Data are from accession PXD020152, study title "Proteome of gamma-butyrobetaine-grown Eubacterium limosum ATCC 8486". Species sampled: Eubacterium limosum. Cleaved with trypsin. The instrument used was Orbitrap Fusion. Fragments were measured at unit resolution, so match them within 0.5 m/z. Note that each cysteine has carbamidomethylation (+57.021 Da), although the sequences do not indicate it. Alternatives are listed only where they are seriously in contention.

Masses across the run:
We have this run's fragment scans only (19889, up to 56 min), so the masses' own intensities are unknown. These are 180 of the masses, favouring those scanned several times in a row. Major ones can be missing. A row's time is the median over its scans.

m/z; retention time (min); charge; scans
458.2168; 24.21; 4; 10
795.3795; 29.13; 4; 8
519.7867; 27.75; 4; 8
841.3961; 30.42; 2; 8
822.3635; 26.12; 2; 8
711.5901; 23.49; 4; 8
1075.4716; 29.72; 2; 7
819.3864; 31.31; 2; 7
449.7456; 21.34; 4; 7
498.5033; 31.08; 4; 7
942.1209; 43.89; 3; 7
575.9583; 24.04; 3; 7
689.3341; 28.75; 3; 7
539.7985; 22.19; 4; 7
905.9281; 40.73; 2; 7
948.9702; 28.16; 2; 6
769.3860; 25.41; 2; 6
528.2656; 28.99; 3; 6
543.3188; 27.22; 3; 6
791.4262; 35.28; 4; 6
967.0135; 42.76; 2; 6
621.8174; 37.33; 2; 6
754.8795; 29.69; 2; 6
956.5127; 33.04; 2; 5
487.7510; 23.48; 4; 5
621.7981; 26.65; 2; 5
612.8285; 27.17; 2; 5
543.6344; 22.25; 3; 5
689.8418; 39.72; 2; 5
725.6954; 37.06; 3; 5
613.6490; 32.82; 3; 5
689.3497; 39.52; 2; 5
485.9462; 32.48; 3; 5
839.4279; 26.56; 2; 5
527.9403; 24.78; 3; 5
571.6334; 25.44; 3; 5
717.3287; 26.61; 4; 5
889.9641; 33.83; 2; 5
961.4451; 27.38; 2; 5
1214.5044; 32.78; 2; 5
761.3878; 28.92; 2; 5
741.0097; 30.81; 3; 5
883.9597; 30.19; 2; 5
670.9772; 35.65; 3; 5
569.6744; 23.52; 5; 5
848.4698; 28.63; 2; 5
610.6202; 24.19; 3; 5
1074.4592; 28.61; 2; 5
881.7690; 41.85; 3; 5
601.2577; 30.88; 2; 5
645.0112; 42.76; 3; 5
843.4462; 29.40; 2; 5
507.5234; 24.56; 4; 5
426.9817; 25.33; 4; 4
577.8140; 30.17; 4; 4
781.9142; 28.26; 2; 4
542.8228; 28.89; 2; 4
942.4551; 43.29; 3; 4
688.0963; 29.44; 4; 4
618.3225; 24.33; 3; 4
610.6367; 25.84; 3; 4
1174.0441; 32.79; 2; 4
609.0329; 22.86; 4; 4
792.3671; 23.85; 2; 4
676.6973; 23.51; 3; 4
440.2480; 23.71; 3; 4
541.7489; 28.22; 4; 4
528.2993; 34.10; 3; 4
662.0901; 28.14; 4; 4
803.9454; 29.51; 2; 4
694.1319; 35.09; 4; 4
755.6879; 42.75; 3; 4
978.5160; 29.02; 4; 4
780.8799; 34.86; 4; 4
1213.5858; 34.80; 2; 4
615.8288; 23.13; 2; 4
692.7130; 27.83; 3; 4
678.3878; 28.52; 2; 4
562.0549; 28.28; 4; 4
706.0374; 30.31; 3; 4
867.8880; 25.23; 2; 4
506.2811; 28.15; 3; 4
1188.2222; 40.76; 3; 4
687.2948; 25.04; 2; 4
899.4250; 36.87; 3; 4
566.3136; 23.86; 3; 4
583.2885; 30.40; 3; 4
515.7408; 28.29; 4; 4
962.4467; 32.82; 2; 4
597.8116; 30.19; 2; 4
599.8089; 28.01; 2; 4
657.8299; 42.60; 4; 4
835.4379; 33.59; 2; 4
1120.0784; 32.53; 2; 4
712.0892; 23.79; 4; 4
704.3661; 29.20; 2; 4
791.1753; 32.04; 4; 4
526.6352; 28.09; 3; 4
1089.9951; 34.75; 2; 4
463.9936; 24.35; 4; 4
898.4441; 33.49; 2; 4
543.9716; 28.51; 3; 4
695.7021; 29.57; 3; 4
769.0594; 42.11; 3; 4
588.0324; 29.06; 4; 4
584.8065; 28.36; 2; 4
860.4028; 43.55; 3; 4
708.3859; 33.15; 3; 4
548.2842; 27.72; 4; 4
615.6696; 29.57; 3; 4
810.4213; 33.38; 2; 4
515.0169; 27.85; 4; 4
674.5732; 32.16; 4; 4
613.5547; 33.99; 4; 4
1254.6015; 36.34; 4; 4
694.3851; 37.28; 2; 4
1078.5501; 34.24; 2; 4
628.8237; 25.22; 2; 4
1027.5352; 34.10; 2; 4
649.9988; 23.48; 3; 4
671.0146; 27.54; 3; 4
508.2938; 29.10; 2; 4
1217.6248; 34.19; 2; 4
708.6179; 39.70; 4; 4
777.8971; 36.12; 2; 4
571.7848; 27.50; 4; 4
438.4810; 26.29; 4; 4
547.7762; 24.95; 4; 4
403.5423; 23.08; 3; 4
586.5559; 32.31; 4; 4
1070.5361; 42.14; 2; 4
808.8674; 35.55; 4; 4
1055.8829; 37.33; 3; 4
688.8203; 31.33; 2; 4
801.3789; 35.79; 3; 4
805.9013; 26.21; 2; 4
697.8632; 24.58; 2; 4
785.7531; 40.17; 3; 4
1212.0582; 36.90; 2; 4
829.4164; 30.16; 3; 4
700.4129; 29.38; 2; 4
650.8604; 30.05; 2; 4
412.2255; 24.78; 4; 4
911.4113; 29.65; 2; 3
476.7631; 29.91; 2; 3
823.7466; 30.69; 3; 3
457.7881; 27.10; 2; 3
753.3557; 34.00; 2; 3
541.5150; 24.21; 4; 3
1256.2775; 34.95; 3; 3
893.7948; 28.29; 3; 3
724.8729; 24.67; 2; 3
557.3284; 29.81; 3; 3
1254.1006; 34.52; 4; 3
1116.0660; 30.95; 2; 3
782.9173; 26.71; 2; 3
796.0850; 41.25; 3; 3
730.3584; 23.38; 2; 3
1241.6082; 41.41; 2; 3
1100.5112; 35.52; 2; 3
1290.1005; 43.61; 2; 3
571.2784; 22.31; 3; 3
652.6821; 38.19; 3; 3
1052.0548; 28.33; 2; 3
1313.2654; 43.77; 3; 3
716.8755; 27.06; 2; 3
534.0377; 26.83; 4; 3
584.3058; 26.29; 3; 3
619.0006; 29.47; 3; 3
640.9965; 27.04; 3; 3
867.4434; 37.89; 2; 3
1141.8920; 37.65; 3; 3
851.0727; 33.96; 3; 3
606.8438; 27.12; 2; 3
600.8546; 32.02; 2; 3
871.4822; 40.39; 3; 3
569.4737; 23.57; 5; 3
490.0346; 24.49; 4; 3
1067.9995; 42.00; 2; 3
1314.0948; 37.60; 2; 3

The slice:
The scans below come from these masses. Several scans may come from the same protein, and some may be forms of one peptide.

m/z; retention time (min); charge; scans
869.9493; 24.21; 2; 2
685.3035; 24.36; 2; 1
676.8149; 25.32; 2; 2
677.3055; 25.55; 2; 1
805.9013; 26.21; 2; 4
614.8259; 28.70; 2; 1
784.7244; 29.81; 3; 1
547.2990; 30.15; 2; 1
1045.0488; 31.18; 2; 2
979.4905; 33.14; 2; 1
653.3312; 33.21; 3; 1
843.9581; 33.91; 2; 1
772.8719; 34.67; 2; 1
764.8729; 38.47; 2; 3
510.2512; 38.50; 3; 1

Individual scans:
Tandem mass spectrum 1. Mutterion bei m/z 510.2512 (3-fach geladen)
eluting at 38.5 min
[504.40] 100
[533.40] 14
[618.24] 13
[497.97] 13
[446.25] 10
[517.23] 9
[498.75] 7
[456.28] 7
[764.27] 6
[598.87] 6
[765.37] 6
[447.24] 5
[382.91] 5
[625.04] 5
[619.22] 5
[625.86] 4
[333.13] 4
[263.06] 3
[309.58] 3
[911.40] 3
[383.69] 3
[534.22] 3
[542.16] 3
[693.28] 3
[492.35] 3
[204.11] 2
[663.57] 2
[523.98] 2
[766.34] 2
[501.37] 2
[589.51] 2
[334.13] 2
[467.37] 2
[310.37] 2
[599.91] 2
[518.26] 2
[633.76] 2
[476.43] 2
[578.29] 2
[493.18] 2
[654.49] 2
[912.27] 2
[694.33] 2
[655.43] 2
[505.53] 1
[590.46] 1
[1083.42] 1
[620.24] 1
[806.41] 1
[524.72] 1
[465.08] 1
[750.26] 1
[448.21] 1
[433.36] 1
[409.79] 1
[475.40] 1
Fragment ions: 504.40 [precursor-H2O³⁺] | 618.24 [y6] | 497.97 [b9-H2O²⁺] | 446.25 [y4] | 517.23 [y5] | 456.28 [b8²⁺] | 764.27 [b7] | 619.22 [y6 isotope] | 333.13 [y3] | 263.06 [b2] | 309.58 [y6²⁺] | 911.40 [b8] | 542.16 [b10²⁺] | 693.28 [b6] | 204.11 [y2] | 334.13 [b3] | 467.37 [y9-H2O²⁺] | 518.26 [y5 isotope] | 912.27 [b8 isotope] | 694.33 [b6 isotope] | 1083.42 [b10]
Suggested sequence: FDAMLDAFTALEGK (99%)

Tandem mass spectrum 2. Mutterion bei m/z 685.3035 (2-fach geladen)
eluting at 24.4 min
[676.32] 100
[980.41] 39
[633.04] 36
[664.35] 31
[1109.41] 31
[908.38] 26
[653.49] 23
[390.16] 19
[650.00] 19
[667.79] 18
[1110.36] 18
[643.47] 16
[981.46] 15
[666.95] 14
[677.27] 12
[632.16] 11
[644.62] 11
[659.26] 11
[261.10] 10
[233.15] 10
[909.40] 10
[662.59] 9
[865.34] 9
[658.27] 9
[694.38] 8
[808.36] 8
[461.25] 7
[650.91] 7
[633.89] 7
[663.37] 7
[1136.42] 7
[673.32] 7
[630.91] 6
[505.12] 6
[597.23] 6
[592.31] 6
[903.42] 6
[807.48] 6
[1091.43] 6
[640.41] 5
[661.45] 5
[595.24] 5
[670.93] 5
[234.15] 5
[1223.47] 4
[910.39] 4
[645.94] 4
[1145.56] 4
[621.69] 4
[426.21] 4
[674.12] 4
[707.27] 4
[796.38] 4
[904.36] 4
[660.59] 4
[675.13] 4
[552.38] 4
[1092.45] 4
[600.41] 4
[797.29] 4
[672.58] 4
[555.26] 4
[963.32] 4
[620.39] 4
Fragment ions: 676.32 [precursor-H2O²⁺] | 980.41 [y9] | 1109.41 [y10] | 390.16 [b3] | 1110.36 [y10 isotope] | 981.46 [y9 isotope] | 261.10 [b2] | 233.15 [a2] | 865.34 [y8] | 808.36 [y7] | 461.25 [y4] | 1136.42 [b10] | 505.12 [b4] | 592.31 [y5] | 1091.43 [y10-H2O] | 234.15 [y2] | 1223.47 [b11] | 707.27 [y6] | 555.26 [y10²⁺] | 963.32 [y9-NH3]
Suggested sequence: M(+15.99)IEN(+0.98)GTDMNLSK (99%)

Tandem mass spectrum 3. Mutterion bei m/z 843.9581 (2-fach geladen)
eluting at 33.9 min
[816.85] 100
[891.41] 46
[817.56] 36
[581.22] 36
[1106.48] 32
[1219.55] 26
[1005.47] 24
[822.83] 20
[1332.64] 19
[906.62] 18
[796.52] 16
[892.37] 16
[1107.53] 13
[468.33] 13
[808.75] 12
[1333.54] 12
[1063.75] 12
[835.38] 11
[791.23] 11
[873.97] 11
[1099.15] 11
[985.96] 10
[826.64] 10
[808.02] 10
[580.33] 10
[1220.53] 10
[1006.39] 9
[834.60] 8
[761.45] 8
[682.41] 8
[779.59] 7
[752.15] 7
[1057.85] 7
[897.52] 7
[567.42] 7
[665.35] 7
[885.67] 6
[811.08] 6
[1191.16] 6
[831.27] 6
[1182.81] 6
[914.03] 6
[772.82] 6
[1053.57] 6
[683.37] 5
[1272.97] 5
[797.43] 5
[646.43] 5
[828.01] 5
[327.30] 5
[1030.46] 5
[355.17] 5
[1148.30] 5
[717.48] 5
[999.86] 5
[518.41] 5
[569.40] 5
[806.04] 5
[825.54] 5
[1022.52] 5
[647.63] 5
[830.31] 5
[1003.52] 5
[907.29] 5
Fragment ions: 891.41 [y7] | 581.22 [b6] | 1106.48 [y9] | 1219.55 [y10] | 1005.47 [y8] | 1332.64 [y11] | 796.52 [b8] | 892.37 [y7 isotope] | 1107.53 [y9 isotope] | 468.33 [b5] | 808.75 [y14²⁺] | 1333.54 [y11 isotope] | 1220.53 [y10 isotope] | 1006.39 [y8 isotope] | 682.41 [b7] | 779.59 [b8-NH3] | 665.35 [y5] | 797.43 [b8 isotope] | 327.30 [a4] | 355.17 [b4] | 1022.52 [b10]
Suggested sequence: AIGIIITNPEFEDVR (99%)

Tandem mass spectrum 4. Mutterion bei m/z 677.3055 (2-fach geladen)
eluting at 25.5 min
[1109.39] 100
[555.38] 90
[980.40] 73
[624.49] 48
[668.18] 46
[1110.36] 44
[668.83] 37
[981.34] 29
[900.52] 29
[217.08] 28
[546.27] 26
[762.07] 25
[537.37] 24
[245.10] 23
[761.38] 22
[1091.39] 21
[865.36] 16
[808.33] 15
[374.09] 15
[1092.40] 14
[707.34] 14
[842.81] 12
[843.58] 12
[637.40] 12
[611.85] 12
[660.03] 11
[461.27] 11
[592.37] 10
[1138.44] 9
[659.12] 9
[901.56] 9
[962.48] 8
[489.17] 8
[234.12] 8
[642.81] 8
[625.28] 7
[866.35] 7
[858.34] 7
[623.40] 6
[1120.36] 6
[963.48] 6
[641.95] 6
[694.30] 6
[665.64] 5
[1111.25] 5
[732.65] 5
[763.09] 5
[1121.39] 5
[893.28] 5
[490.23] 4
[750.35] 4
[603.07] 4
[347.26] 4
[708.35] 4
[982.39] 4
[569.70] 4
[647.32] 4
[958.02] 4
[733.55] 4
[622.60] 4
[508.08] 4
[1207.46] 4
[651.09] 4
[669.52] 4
Relative to scan 2, the neutral mass is about 16.00 Da lighter. Recurring here: that scan's y4, y5, y6, y7, y8, y9, y10 and y10²⁺. Shifted by that mass: that scan's b2 to 245.10, b3 to 374.09, b4 to 489.17, b10 to 1120.36, b11 to 1207.46.
Fragment ions: 1109.39 [y10] | 555.38 [y10²⁺] | 980.40 [y9] | 668.18 [precursor-H2O²⁺] | 1110.36 [y10 isotope] | 981.34 [y9 isotope] | 217.08 [a2 or y2-NH3] | 546.27 [b5] | 245.10 [b2] | 1091.39 [y10-H2O] | 865.36 [y8] | 808.33 [y7] | 374.09 [b3] | 1092.40 [y10-H2O isotope] | 707.34 [y6] | 611.85 [y11²⁺] | 461.27 [y4] | 592.37 [y5] | 962.48 [y9-H2O] | 489.17 [b4] | 234.12 [y2] | 866.35 [y8 isotope] | 1120.36 [b10] | 963.48 [y9-H2O isotope] | 1121.39 [b10 isotope] | 893.28 [b8] | 347.26 [y3] | 708.35 [y6 isotope] | 647.32 [b6] | 1207.46 [b11]
Suggested sequence: MIEN(+0.98)GTDMNLSK (99%)

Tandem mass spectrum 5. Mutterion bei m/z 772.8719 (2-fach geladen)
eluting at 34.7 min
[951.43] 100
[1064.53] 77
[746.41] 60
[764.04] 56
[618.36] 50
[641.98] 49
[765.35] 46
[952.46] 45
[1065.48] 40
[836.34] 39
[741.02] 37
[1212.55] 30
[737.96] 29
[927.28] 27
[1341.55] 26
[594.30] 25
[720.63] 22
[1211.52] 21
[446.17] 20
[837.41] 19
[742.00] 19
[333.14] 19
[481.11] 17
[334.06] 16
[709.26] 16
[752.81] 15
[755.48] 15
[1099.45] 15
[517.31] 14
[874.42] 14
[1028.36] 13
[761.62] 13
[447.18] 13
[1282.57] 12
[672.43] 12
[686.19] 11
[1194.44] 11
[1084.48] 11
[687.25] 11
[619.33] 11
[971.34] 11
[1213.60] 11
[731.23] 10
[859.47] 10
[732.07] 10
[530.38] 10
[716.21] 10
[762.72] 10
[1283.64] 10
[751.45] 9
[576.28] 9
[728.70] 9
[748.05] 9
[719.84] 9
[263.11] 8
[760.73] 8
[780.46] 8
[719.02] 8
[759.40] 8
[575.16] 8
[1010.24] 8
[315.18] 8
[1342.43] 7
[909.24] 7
Relative to scan 1, this peptide measures about 16.00 Da heavier. Recurring here: scan 1's b2, b3, y3, y4, y5 and y6. Shifted by that mass: that scan's b6 to 709.26, b8 to 927.28, b10 to 1099.45.
Fragment ions: 951.43 [y9] | 1064.53 [y10] | 764.04 [precursor-H2O²⁺] | 618.36 [y6] | 641.98 [y12²⁺] | 765.35 [y7] | 952.46 [y9 isotope] | 1065.48 [y10 isotope] | 836.34 [y8] | 1212.55 [b11] | 927.28 [b8] | 1341.55 [b12] | 594.30 [b5] | 1211.52 [y11] | 446.17 [y4] | 837.41 [y8 isotope] | 333.14 [y3] | 481.11 [b4] | 334.06 [b3] | 709.26 [b6] | 1099.45 [b10] | 517.31 [y5] | 1028.36 [b9] | 1282.57 [y12] | 1194.44 [b11-H2O or y11-NH3] | 619.33 [y6 isotope] | 1213.60 [b11 isotope] | 1283.64 [y12 isotope] | 576.28 [b5-H2O] | 263.11 [b2] | 1010.24 [b9-H2O] | 315.18 [y3-H2O] | 1342.43 [b12 isotope] | 909.24 [b8-H2O]
Suggested sequence: FDAM(+15.99)LDAFTALEGK (99%)

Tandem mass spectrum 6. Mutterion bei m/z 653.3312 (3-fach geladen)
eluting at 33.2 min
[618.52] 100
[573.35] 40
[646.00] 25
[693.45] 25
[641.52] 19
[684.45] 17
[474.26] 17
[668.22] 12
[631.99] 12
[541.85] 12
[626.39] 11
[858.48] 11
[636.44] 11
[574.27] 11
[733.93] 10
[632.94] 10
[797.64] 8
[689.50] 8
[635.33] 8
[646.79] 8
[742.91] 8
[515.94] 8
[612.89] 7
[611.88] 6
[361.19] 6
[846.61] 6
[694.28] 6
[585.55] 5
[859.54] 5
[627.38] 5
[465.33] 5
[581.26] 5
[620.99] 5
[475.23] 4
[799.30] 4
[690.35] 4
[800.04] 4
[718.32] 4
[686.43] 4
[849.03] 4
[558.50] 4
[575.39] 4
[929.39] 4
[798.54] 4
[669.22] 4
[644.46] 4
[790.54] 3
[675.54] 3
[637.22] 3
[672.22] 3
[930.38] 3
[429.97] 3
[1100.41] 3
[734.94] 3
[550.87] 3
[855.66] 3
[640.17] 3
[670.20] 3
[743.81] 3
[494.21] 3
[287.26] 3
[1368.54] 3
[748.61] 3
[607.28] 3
Fragment ions: 573.35 [y5] | 646.00 [y12²⁺] | 693.45 [b13²⁺] | 684.45 [b13-H2O²⁺] | 474.26 [y4] | 668.22 [b6] | 541.85 [b10-H2O²⁺] | 858.48 [y8] | 574.27 [y5 isotope] | 733.93 [b14-H2O²⁺] | 689.50 [y13²⁺] | 742.91 [b14²⁺] | 515.94 [y10²⁺] | 361.19 [y3] | 859.54 [y8 isotope] | 465.33 [y9²⁺] | 581.26 [b5] | 475.23 [y4 isotope] | 686.43 [y6] | 849.03 [b16²⁺] | 669.22 [b6 isotope] | 1100.41 [b10] | 550.87 [b10²⁺] | 494.21 [b4] | 287.26 [y5²⁺] | 1368.54 [b13-NH3]
Suggested sequence: TFNMSSPYTAN(+0.98)GIVIVSR (98%)

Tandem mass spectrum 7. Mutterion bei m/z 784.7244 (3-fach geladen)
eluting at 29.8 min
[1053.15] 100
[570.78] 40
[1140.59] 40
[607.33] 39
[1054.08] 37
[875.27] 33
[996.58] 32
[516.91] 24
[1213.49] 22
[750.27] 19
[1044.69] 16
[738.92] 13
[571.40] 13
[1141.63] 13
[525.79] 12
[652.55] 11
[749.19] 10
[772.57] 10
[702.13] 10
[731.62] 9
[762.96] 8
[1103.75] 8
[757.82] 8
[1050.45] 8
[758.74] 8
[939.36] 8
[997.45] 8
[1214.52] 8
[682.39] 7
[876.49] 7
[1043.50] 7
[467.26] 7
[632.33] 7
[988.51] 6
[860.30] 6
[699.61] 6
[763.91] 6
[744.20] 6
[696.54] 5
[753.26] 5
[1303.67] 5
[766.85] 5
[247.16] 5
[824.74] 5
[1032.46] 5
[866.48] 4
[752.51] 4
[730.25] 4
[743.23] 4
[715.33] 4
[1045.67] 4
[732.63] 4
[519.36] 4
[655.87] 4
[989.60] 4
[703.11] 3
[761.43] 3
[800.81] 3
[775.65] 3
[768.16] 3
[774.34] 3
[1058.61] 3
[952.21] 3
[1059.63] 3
Fragment ions: 1053.15 [y20²⁺] | 875.27 [y8 or y17²⁺] | 996.58 [y19²⁺] | 738.92 [b14²⁺] | 939.36 [y18²⁺] | 682.39 [b13²⁺] | 632.33 [y6] | 988.51 [y9] | 699.61 [y14²⁺] | 247.16 [b2] | 519.36 [y5] | 989.60 [y9 isotope] | 761.43 [y7] | 774.34 [b7-NH3]
Suggested sequence: FVLNETSYHGSGAINEIATEAK via the M+1 peak (99%)

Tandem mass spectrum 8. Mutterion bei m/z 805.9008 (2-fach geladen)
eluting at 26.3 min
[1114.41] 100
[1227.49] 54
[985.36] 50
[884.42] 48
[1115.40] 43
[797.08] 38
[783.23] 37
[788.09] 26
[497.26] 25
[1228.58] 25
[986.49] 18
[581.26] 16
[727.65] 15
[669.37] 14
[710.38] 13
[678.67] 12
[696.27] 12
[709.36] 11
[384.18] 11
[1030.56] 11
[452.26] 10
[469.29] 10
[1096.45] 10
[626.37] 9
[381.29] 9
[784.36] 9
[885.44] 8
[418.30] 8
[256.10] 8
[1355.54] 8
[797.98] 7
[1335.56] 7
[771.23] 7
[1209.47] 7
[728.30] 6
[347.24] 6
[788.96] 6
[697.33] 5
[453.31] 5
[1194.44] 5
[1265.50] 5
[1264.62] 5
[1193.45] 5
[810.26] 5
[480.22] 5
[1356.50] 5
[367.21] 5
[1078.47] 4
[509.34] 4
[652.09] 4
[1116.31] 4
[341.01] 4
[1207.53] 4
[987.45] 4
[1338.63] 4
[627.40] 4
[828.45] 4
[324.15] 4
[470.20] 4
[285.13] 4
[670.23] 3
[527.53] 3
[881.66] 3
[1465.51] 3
Fragment ions: 1114.41 [y10] | 1227.49 [y11] | 985.36 [y9] | 884.42 [y8] | 1115.40 [y10 isotope] | 797.08 [precursor-H2O²⁺] | 783.23 [y7] | 497.26 [b5] | 1228.58 [y11 isotope] | 986.49 [y9 isotope] | 581.26 [y5] | 669.37 [y12-H2O²⁺] | 710.38 [b7-NH3] | 678.67 [y12²⁺] | 696.27 [y6] | 709.36 [b7-H2O] | 384.18 [b4] | 1030.56 [b10] | 469.29 [a5] | 1096.45 [y10-H2O] | 626.37 [b6] | 784.36 [y7 isotope] | 885.44 [y8 isotope] | 418.30 [y4] | 256.10 [b3] | 1355.54 [y12] | 1335.56 [b13] | 1209.47 [y11-H2O] | 347.24 [y3] | 697.33 [y6 isotope] | 1264.62 [b12] | 1193.45 [b11] | 480.22 [b5-NH3] | 1356.50 [y12 isotope] | 367.21 [b4-NH3] | 1338.63 [y12-NH3] | 627.40 [b6 isotope] | 828.45 [b8]
Suggested sequence: VGVQIETTSDYAAEK (99%)

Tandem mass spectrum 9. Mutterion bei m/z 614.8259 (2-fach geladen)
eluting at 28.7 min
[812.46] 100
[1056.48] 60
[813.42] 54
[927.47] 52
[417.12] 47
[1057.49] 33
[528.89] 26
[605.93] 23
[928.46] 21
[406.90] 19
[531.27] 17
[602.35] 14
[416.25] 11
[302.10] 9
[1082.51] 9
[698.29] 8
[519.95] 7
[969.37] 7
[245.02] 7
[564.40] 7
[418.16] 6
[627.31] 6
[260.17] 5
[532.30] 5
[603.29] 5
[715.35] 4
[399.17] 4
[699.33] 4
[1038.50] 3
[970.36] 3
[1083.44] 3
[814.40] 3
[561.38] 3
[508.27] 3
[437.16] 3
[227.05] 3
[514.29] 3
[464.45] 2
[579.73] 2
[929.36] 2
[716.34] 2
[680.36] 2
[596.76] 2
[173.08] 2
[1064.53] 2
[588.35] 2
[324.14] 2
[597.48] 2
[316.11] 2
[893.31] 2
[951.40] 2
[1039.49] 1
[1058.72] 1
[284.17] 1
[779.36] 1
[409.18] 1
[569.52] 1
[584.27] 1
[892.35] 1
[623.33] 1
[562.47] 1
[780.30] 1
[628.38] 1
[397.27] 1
Fragment ions: 812.46 [y8] | 1056.48 [y10] | 927.47 [y9] | 417.12 [b4] | 1057.49 [y10 isotope] | 528.89 [y10²⁺] | 605.93 [precursor-H2O²⁺] | 928.46 [y9 isotope] | 406.90 [y8²⁺] | 531.27 [y5] | 602.35 [y6] | 416.25 [y4] | 302.10 [b3] | 1082.51 [b11] | 698.29 [b7] | 969.37 [b10] | 564.40 [y11²⁺] | 418.16 [b4 isotope] | 627.31 [b6] | 260.17 [y2] | 532.30 [y5 isotope] | 603.29 [y6 isotope] | 715.35 [y7] | 699.33 [b7 isotope] | 1038.50 [y10-H2O] | 970.36 [b10 isotope] | 1083.44 [b11 isotope] | 464.45 [y9²⁺] | 716.34 [y7 isotope] | 680.36 [b7-H2O] | 628.38 [b6 isotope]
Suggested sequence: TAEDPLADGVLK (99%)

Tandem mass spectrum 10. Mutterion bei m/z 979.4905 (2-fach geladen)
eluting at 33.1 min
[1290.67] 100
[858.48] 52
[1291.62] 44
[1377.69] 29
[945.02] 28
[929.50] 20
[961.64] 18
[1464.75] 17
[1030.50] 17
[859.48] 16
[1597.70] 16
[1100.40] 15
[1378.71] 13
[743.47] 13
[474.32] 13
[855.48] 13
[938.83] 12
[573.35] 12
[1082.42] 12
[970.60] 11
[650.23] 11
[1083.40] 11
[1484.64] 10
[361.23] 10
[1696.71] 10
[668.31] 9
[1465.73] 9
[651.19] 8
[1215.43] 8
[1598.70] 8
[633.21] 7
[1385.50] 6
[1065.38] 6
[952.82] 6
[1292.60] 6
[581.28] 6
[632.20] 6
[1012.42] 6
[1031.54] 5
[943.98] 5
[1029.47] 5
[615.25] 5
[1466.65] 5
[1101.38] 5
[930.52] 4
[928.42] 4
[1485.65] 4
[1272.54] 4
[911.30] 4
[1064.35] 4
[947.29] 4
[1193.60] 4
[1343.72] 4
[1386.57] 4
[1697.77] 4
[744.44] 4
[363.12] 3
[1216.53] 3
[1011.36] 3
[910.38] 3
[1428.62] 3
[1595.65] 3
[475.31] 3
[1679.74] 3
The same neutral mass as scan 6, at another charge and at about the same time. Recurring here: that scan's b5, b6, b10, y3, y4, y5 and y8.
Fragment ions: 1290.67 [y12] | 858.48 [y8] | 1291.62 [y12 isotope] | 1377.69 [y13] | 929.50 [y9] | 1464.75 [y14] | 1030.50 [y10] | 859.48 [y8 isotope] | 1597.70 [b15] | 1100.40 [b10] | 1378.71 [y13 isotope] | 743.47 [y7] | 474.32 [y4] | 855.48 [y16²⁺] | 573.35 [y5] | 1082.42 [b10-H2O] | 970.60 [precursor-H2O²⁺] | 650.23 [b6-H2O] | 1484.64 [b14] | 361.23 [y3] | 1696.71 [b16] | 668.31 [b6] | 1465.73 [y14 isotope] | 1215.43 [b11] | 1598.70 [b15 isotope] | 1385.50 [b13] | 581.28 [b5] | 1012.42 [b9-NH3] | 1031.54 [y10 isotope] | 1029.47 [b9] | 1101.38 [b10 isotope] | 930.52 [y9 isotope] | 928.42 [b8] | 1485.65 [b14 isotope] | 1272.54 [b12] | 911.30 [b8-NH3] | 1193.60 [y11] | 1386.57 [b13 isotope] | 1697.77 [b16 isotope] | 744.44 [y7 isotope] | 363.12 [b3] | 1216.53 [b11 isotope] | 1011.36 [b9-H2O] | 910.38 [b8-H2O] | 1595.65 [y15] | 475.31 [y4 isotope] | 1679.74 [b16-NH3]
Suggested sequence: TFNMSSPYTAN(+0.98)GIVIVSR (99%)

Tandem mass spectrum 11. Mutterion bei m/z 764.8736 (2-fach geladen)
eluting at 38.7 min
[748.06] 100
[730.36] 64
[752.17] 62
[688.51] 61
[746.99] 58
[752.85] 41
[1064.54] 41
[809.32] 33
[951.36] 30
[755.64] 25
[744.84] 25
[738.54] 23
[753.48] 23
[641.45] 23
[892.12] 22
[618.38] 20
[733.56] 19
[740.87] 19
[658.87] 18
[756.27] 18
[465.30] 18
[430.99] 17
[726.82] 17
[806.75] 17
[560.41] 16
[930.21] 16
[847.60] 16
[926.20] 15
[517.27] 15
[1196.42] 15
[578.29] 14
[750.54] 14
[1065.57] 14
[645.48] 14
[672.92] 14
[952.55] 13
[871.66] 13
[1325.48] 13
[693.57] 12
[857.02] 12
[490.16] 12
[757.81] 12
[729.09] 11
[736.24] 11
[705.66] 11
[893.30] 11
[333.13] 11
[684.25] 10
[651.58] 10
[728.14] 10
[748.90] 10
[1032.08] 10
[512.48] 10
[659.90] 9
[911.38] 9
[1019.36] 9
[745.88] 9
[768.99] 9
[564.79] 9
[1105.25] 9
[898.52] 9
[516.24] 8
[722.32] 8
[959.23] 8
Same neutral mass as scan 1, in a different charge state and at about the same time. Shared peaks include that scan's b8, y3, y5 and y6.
Fragment ions: 1064.54 [y10] | 951.36 [y9] | 618.38 [y6] | 465.30 [b4] | 517.27 [y5] | 1196.42 [b11] | 578.29 [b5] | 952.55 [y9 isotope] | 1325.48 [b12] | 333.13 [y3] | 911.38 [b8]
Suggested sequence: FDAMLDAFTALEGK (99%)

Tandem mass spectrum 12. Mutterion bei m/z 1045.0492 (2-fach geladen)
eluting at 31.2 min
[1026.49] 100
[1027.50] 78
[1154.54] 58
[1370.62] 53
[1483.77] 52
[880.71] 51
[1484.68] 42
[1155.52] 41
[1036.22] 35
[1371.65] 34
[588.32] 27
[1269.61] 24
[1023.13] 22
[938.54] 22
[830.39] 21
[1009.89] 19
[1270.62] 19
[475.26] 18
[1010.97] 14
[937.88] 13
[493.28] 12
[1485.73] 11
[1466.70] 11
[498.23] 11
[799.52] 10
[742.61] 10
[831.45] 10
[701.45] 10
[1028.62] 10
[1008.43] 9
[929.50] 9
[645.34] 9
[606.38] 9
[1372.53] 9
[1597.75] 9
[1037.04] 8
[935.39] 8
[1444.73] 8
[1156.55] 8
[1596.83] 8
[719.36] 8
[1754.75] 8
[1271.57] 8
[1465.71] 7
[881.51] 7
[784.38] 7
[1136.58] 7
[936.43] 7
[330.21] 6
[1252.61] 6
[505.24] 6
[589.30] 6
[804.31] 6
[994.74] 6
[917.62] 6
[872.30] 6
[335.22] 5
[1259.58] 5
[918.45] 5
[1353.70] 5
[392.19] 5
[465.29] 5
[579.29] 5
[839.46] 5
Fragment ions: 1026.49 [y9] | 1027.50 [y9 isotope] | 1154.54 [y10] | 1370.62 [y12] | 1483.77 [y13] | 880.71 [y15²⁺] | 1484.68 [y13 isotope] | 1155.52 [y10 isotope] | 1036.22 [precursor-H2O²⁺] | 1371.65 [y12 isotope] | 588.32 [b5-H2O] | 1269.61 [y11] | 830.39 [y7] | 1270.62 [y11 isotope] | 475.26 [b4-H2O] | 937.88 [y16²⁺] | 493.28 [b4] | 1466.70 [y13-NH3] | 498.23 [y4] | 742.61 [y13²⁺] | 831.45 [y7 isotope] | 701.45 [b6-H2O] | 1008.43 [y9-H2O] | 929.50 [y8] | 645.34 [y5] | 606.38 [b5] | 1597.75 [y14 isotope] | 935.39 [b8] | 1444.73 [b13] | 1596.83 [y14] | 719.36 [b6] | 1754.75 [b15] | 1465.71 [y13-H2O] | 1136.58 [y10-H2O] | 330.21 [b3] | 1252.61 [y11-NH3] | 994.74 [y17²⁺] | 917.62 [b8-H2O] | 335.22 [y3] | 1259.58 [b11] | 1353.70 [y12-NH3] | 465.29 [a4]
Suggested sequence: TIDYILTDKPVGQFYTSK (99%)

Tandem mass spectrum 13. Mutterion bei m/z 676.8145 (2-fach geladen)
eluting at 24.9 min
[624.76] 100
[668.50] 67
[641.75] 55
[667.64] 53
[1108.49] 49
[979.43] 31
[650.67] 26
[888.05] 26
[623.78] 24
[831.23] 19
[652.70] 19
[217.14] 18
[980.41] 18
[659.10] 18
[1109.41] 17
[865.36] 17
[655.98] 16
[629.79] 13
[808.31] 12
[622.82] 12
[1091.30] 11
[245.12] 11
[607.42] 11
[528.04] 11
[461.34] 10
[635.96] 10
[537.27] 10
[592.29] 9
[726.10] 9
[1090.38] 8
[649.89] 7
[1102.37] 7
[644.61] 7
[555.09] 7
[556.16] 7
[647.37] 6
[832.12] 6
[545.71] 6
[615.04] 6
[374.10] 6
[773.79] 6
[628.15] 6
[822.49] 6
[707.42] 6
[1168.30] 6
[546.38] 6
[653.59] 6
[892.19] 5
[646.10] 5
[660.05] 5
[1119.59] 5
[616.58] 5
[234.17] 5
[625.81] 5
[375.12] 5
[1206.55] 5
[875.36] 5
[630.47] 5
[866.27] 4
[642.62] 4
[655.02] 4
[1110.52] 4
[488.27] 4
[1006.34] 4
Relative to scan 4, this peptide measures about 0.98 Da lighter. Recurring here: that scan's b2, b3, y2, y4, y5, y6, y7 and y8.
Fragment ions: 667.64 [precursor-H2O²⁺] | 1108.49 [y10] | 979.43 [y9] | 217.14 [a2 or y2-NH3] | 980.41 [y9 isotope] | 1109.41 [y10 isotope] | 865.36 [y8] | 808.31 [y7] | 245.12 [b2] | 461.34 [y4] | 592.29 [y5] | 1090.38 [y10-H2O] | 1102.37 [b10-NH3] | 374.10 [b3] | 707.42 [y6] | 892.19 [b8] | 1119.59 [b10] | 234.17 [y2] | 1206.55 [b11] | 875.36 [b8-NH3] | 866.27 [y8 isotope] | 488.27 [b4] | 1006.34 [b9]
Suggested sequence: MIENGTDMNLSK (99%)

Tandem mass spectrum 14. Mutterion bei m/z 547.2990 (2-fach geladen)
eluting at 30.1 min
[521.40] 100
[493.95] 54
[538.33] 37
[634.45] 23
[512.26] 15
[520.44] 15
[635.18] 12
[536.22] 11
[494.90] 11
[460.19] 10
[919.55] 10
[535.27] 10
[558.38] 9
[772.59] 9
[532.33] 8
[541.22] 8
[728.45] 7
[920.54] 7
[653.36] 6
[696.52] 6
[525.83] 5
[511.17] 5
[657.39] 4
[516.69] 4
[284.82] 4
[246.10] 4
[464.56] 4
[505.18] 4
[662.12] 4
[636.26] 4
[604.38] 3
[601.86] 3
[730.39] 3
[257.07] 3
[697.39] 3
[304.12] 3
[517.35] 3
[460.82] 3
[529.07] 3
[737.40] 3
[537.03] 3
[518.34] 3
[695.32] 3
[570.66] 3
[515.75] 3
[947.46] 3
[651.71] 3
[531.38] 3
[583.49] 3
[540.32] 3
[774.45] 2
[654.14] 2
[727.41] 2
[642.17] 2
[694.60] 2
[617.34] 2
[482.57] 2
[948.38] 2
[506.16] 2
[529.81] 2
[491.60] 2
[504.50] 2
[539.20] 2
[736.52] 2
Fragment ions: 538.33 [precursor-H2O²⁺] | 536.22 [b5] | 460.19 [y8²⁺] | 919.55 [y8] | 558.38 [y5] | 772.59 [y7] | 920.54 [y8 isotope] | 657.39 [y6] | 246.10 [y2] | 304.12 [b3-H2O] | 537.03 [b5 isotope] | 947.46 [b9]
Suggested sequence: SSFDVQALVK (99%)

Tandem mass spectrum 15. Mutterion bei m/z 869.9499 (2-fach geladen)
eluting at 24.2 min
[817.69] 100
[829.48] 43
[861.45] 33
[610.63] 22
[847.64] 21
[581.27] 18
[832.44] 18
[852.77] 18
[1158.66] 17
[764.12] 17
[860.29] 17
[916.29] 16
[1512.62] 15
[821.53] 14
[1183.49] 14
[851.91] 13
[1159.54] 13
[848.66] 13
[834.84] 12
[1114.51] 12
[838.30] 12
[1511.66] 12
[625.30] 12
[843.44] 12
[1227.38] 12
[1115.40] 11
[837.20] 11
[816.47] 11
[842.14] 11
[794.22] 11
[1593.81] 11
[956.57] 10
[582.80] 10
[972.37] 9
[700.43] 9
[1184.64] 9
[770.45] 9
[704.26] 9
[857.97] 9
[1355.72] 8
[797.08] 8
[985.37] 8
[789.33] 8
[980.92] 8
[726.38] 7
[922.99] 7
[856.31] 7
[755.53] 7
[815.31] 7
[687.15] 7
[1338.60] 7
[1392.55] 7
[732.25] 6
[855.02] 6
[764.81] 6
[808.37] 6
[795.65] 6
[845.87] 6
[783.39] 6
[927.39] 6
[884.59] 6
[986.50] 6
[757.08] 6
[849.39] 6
Compared with scan 8, the neutral mass is about 128.10 Da heavier. Shared peaks include that scan's y5, y7, y9, y10, y11 and y12. Moved by the same mass: scan 8's b5 to 625.30 (b6 here), b8 to 956.57 (b9 here), b10 to 1158.66 (b11 here), b12 to 1392.55 (b13 here).
Fragment ions: 581.27 [y5] | 1158.66 [b11] | 1159.54 [b11 isotope] | 1114.51 [y10] | 838.30 [b8-NH3] | 1511.66 [y14] | 625.30 [b6] | 1227.38 [y11] | 1593.81 [y15-NH3] | 956.57 [b9] | 1355.72 [y12] | 797.08 [b15²⁺ or y15-H2O²⁺] | 985.37 [y9] | 726.38 [a7] | 1338.60 [y12-NH3] | 1392.55 [b13] | 783.39 [y7] | 986.50 [y9 isotope]
Suggested sequence: KVGVQIETTSDYAAEK (99%)

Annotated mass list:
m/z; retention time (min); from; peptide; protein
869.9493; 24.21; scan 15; KVGVQIETTSDYAAEK; Basic amino acid ABC transporter substrate-binding protein (A0AAC9W4E4)
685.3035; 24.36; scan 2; M(+15.99)IEN(+0.98)GTDMNLSK; Basic amino acid ABC transporter substrate-binding protein (A0AAC9W4E4)
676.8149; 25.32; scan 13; MIENGTDMNLSK; Basic amino acid ABC transporter substrate-binding protein (A0AAC9W4E4)
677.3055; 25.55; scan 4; MIEN(+0.98)GTDMNLSK; Basic amino acid ABC transporter substrate-binding protein (A0AAC9W4E4)
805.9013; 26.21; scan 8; VGVQIETTSDYAAEK; Basic amino acid ABC transporter substrate-binding protein (A0AAC9W4E4)
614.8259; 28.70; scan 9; TAEDPLADGVLK; Basic amino acid ABC transporter substrate-binding protein (A0AAC9W4E4)
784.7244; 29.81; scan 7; FVLNETSYHGSGAINEIATEAK via the M+1 peak; Lactaldehyde reductase (A0AAC9QWA0)
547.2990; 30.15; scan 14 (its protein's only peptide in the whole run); SSFDVQALVK; ABC transporter (A0AAC9W458) (rests on one peptide)
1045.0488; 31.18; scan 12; TIDYILTDKPVGQFYTSK; Basic amino acid ABC transporter substrate-binding protein (A0AAC9W4E4)
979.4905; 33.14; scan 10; TFNMSSPYTAN(+0.98)GIVIVSR; Basic amino acid ABC transporter substrate-binding protein (A0AAC9W4E4)
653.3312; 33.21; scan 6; TFNMSSPYTAN(+0.98)GIVIVSR; Basic amino acid ABC transporter substrate-binding protein (A0AAC9W4E4)
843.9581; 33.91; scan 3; AIGIIITNPEFEDVR; Lactaldehyde reductase (A0AAC9QWA0)
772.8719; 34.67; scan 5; FDAM(+15.99)LDAFTALEGK; Basic amino acid ABC transporter substrate-binding protein (A0AAC9W4E4)
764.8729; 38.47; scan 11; FDAMLDAFTALEGK; Basic amino acid ABC transporter substrate-binding protein (A0AAC9W4E4)
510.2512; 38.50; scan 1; FDAMLDAFTALEGK; Basic amino acid ABC transporter substrate-binding protein (A0AAC9W4E4)

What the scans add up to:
- Scans 1, 2, 4, 5, 6, 8, 9, 10, 11, 12, 13 and 15: 7 peptides of Basic amino acid ABC transporter substrate-binding protein (B2M23_17540, A0AAC9W4E4). These scans cover residues 29-40, 113-130 and 146-205 of its 273 residues.
- Scans 3 and 7: 2 peptides of Lactaldehyde reductase (B2M23_15995, A0AAC9QWA0). These scans cover residues 5-26 and 105-119 of its 382 residues.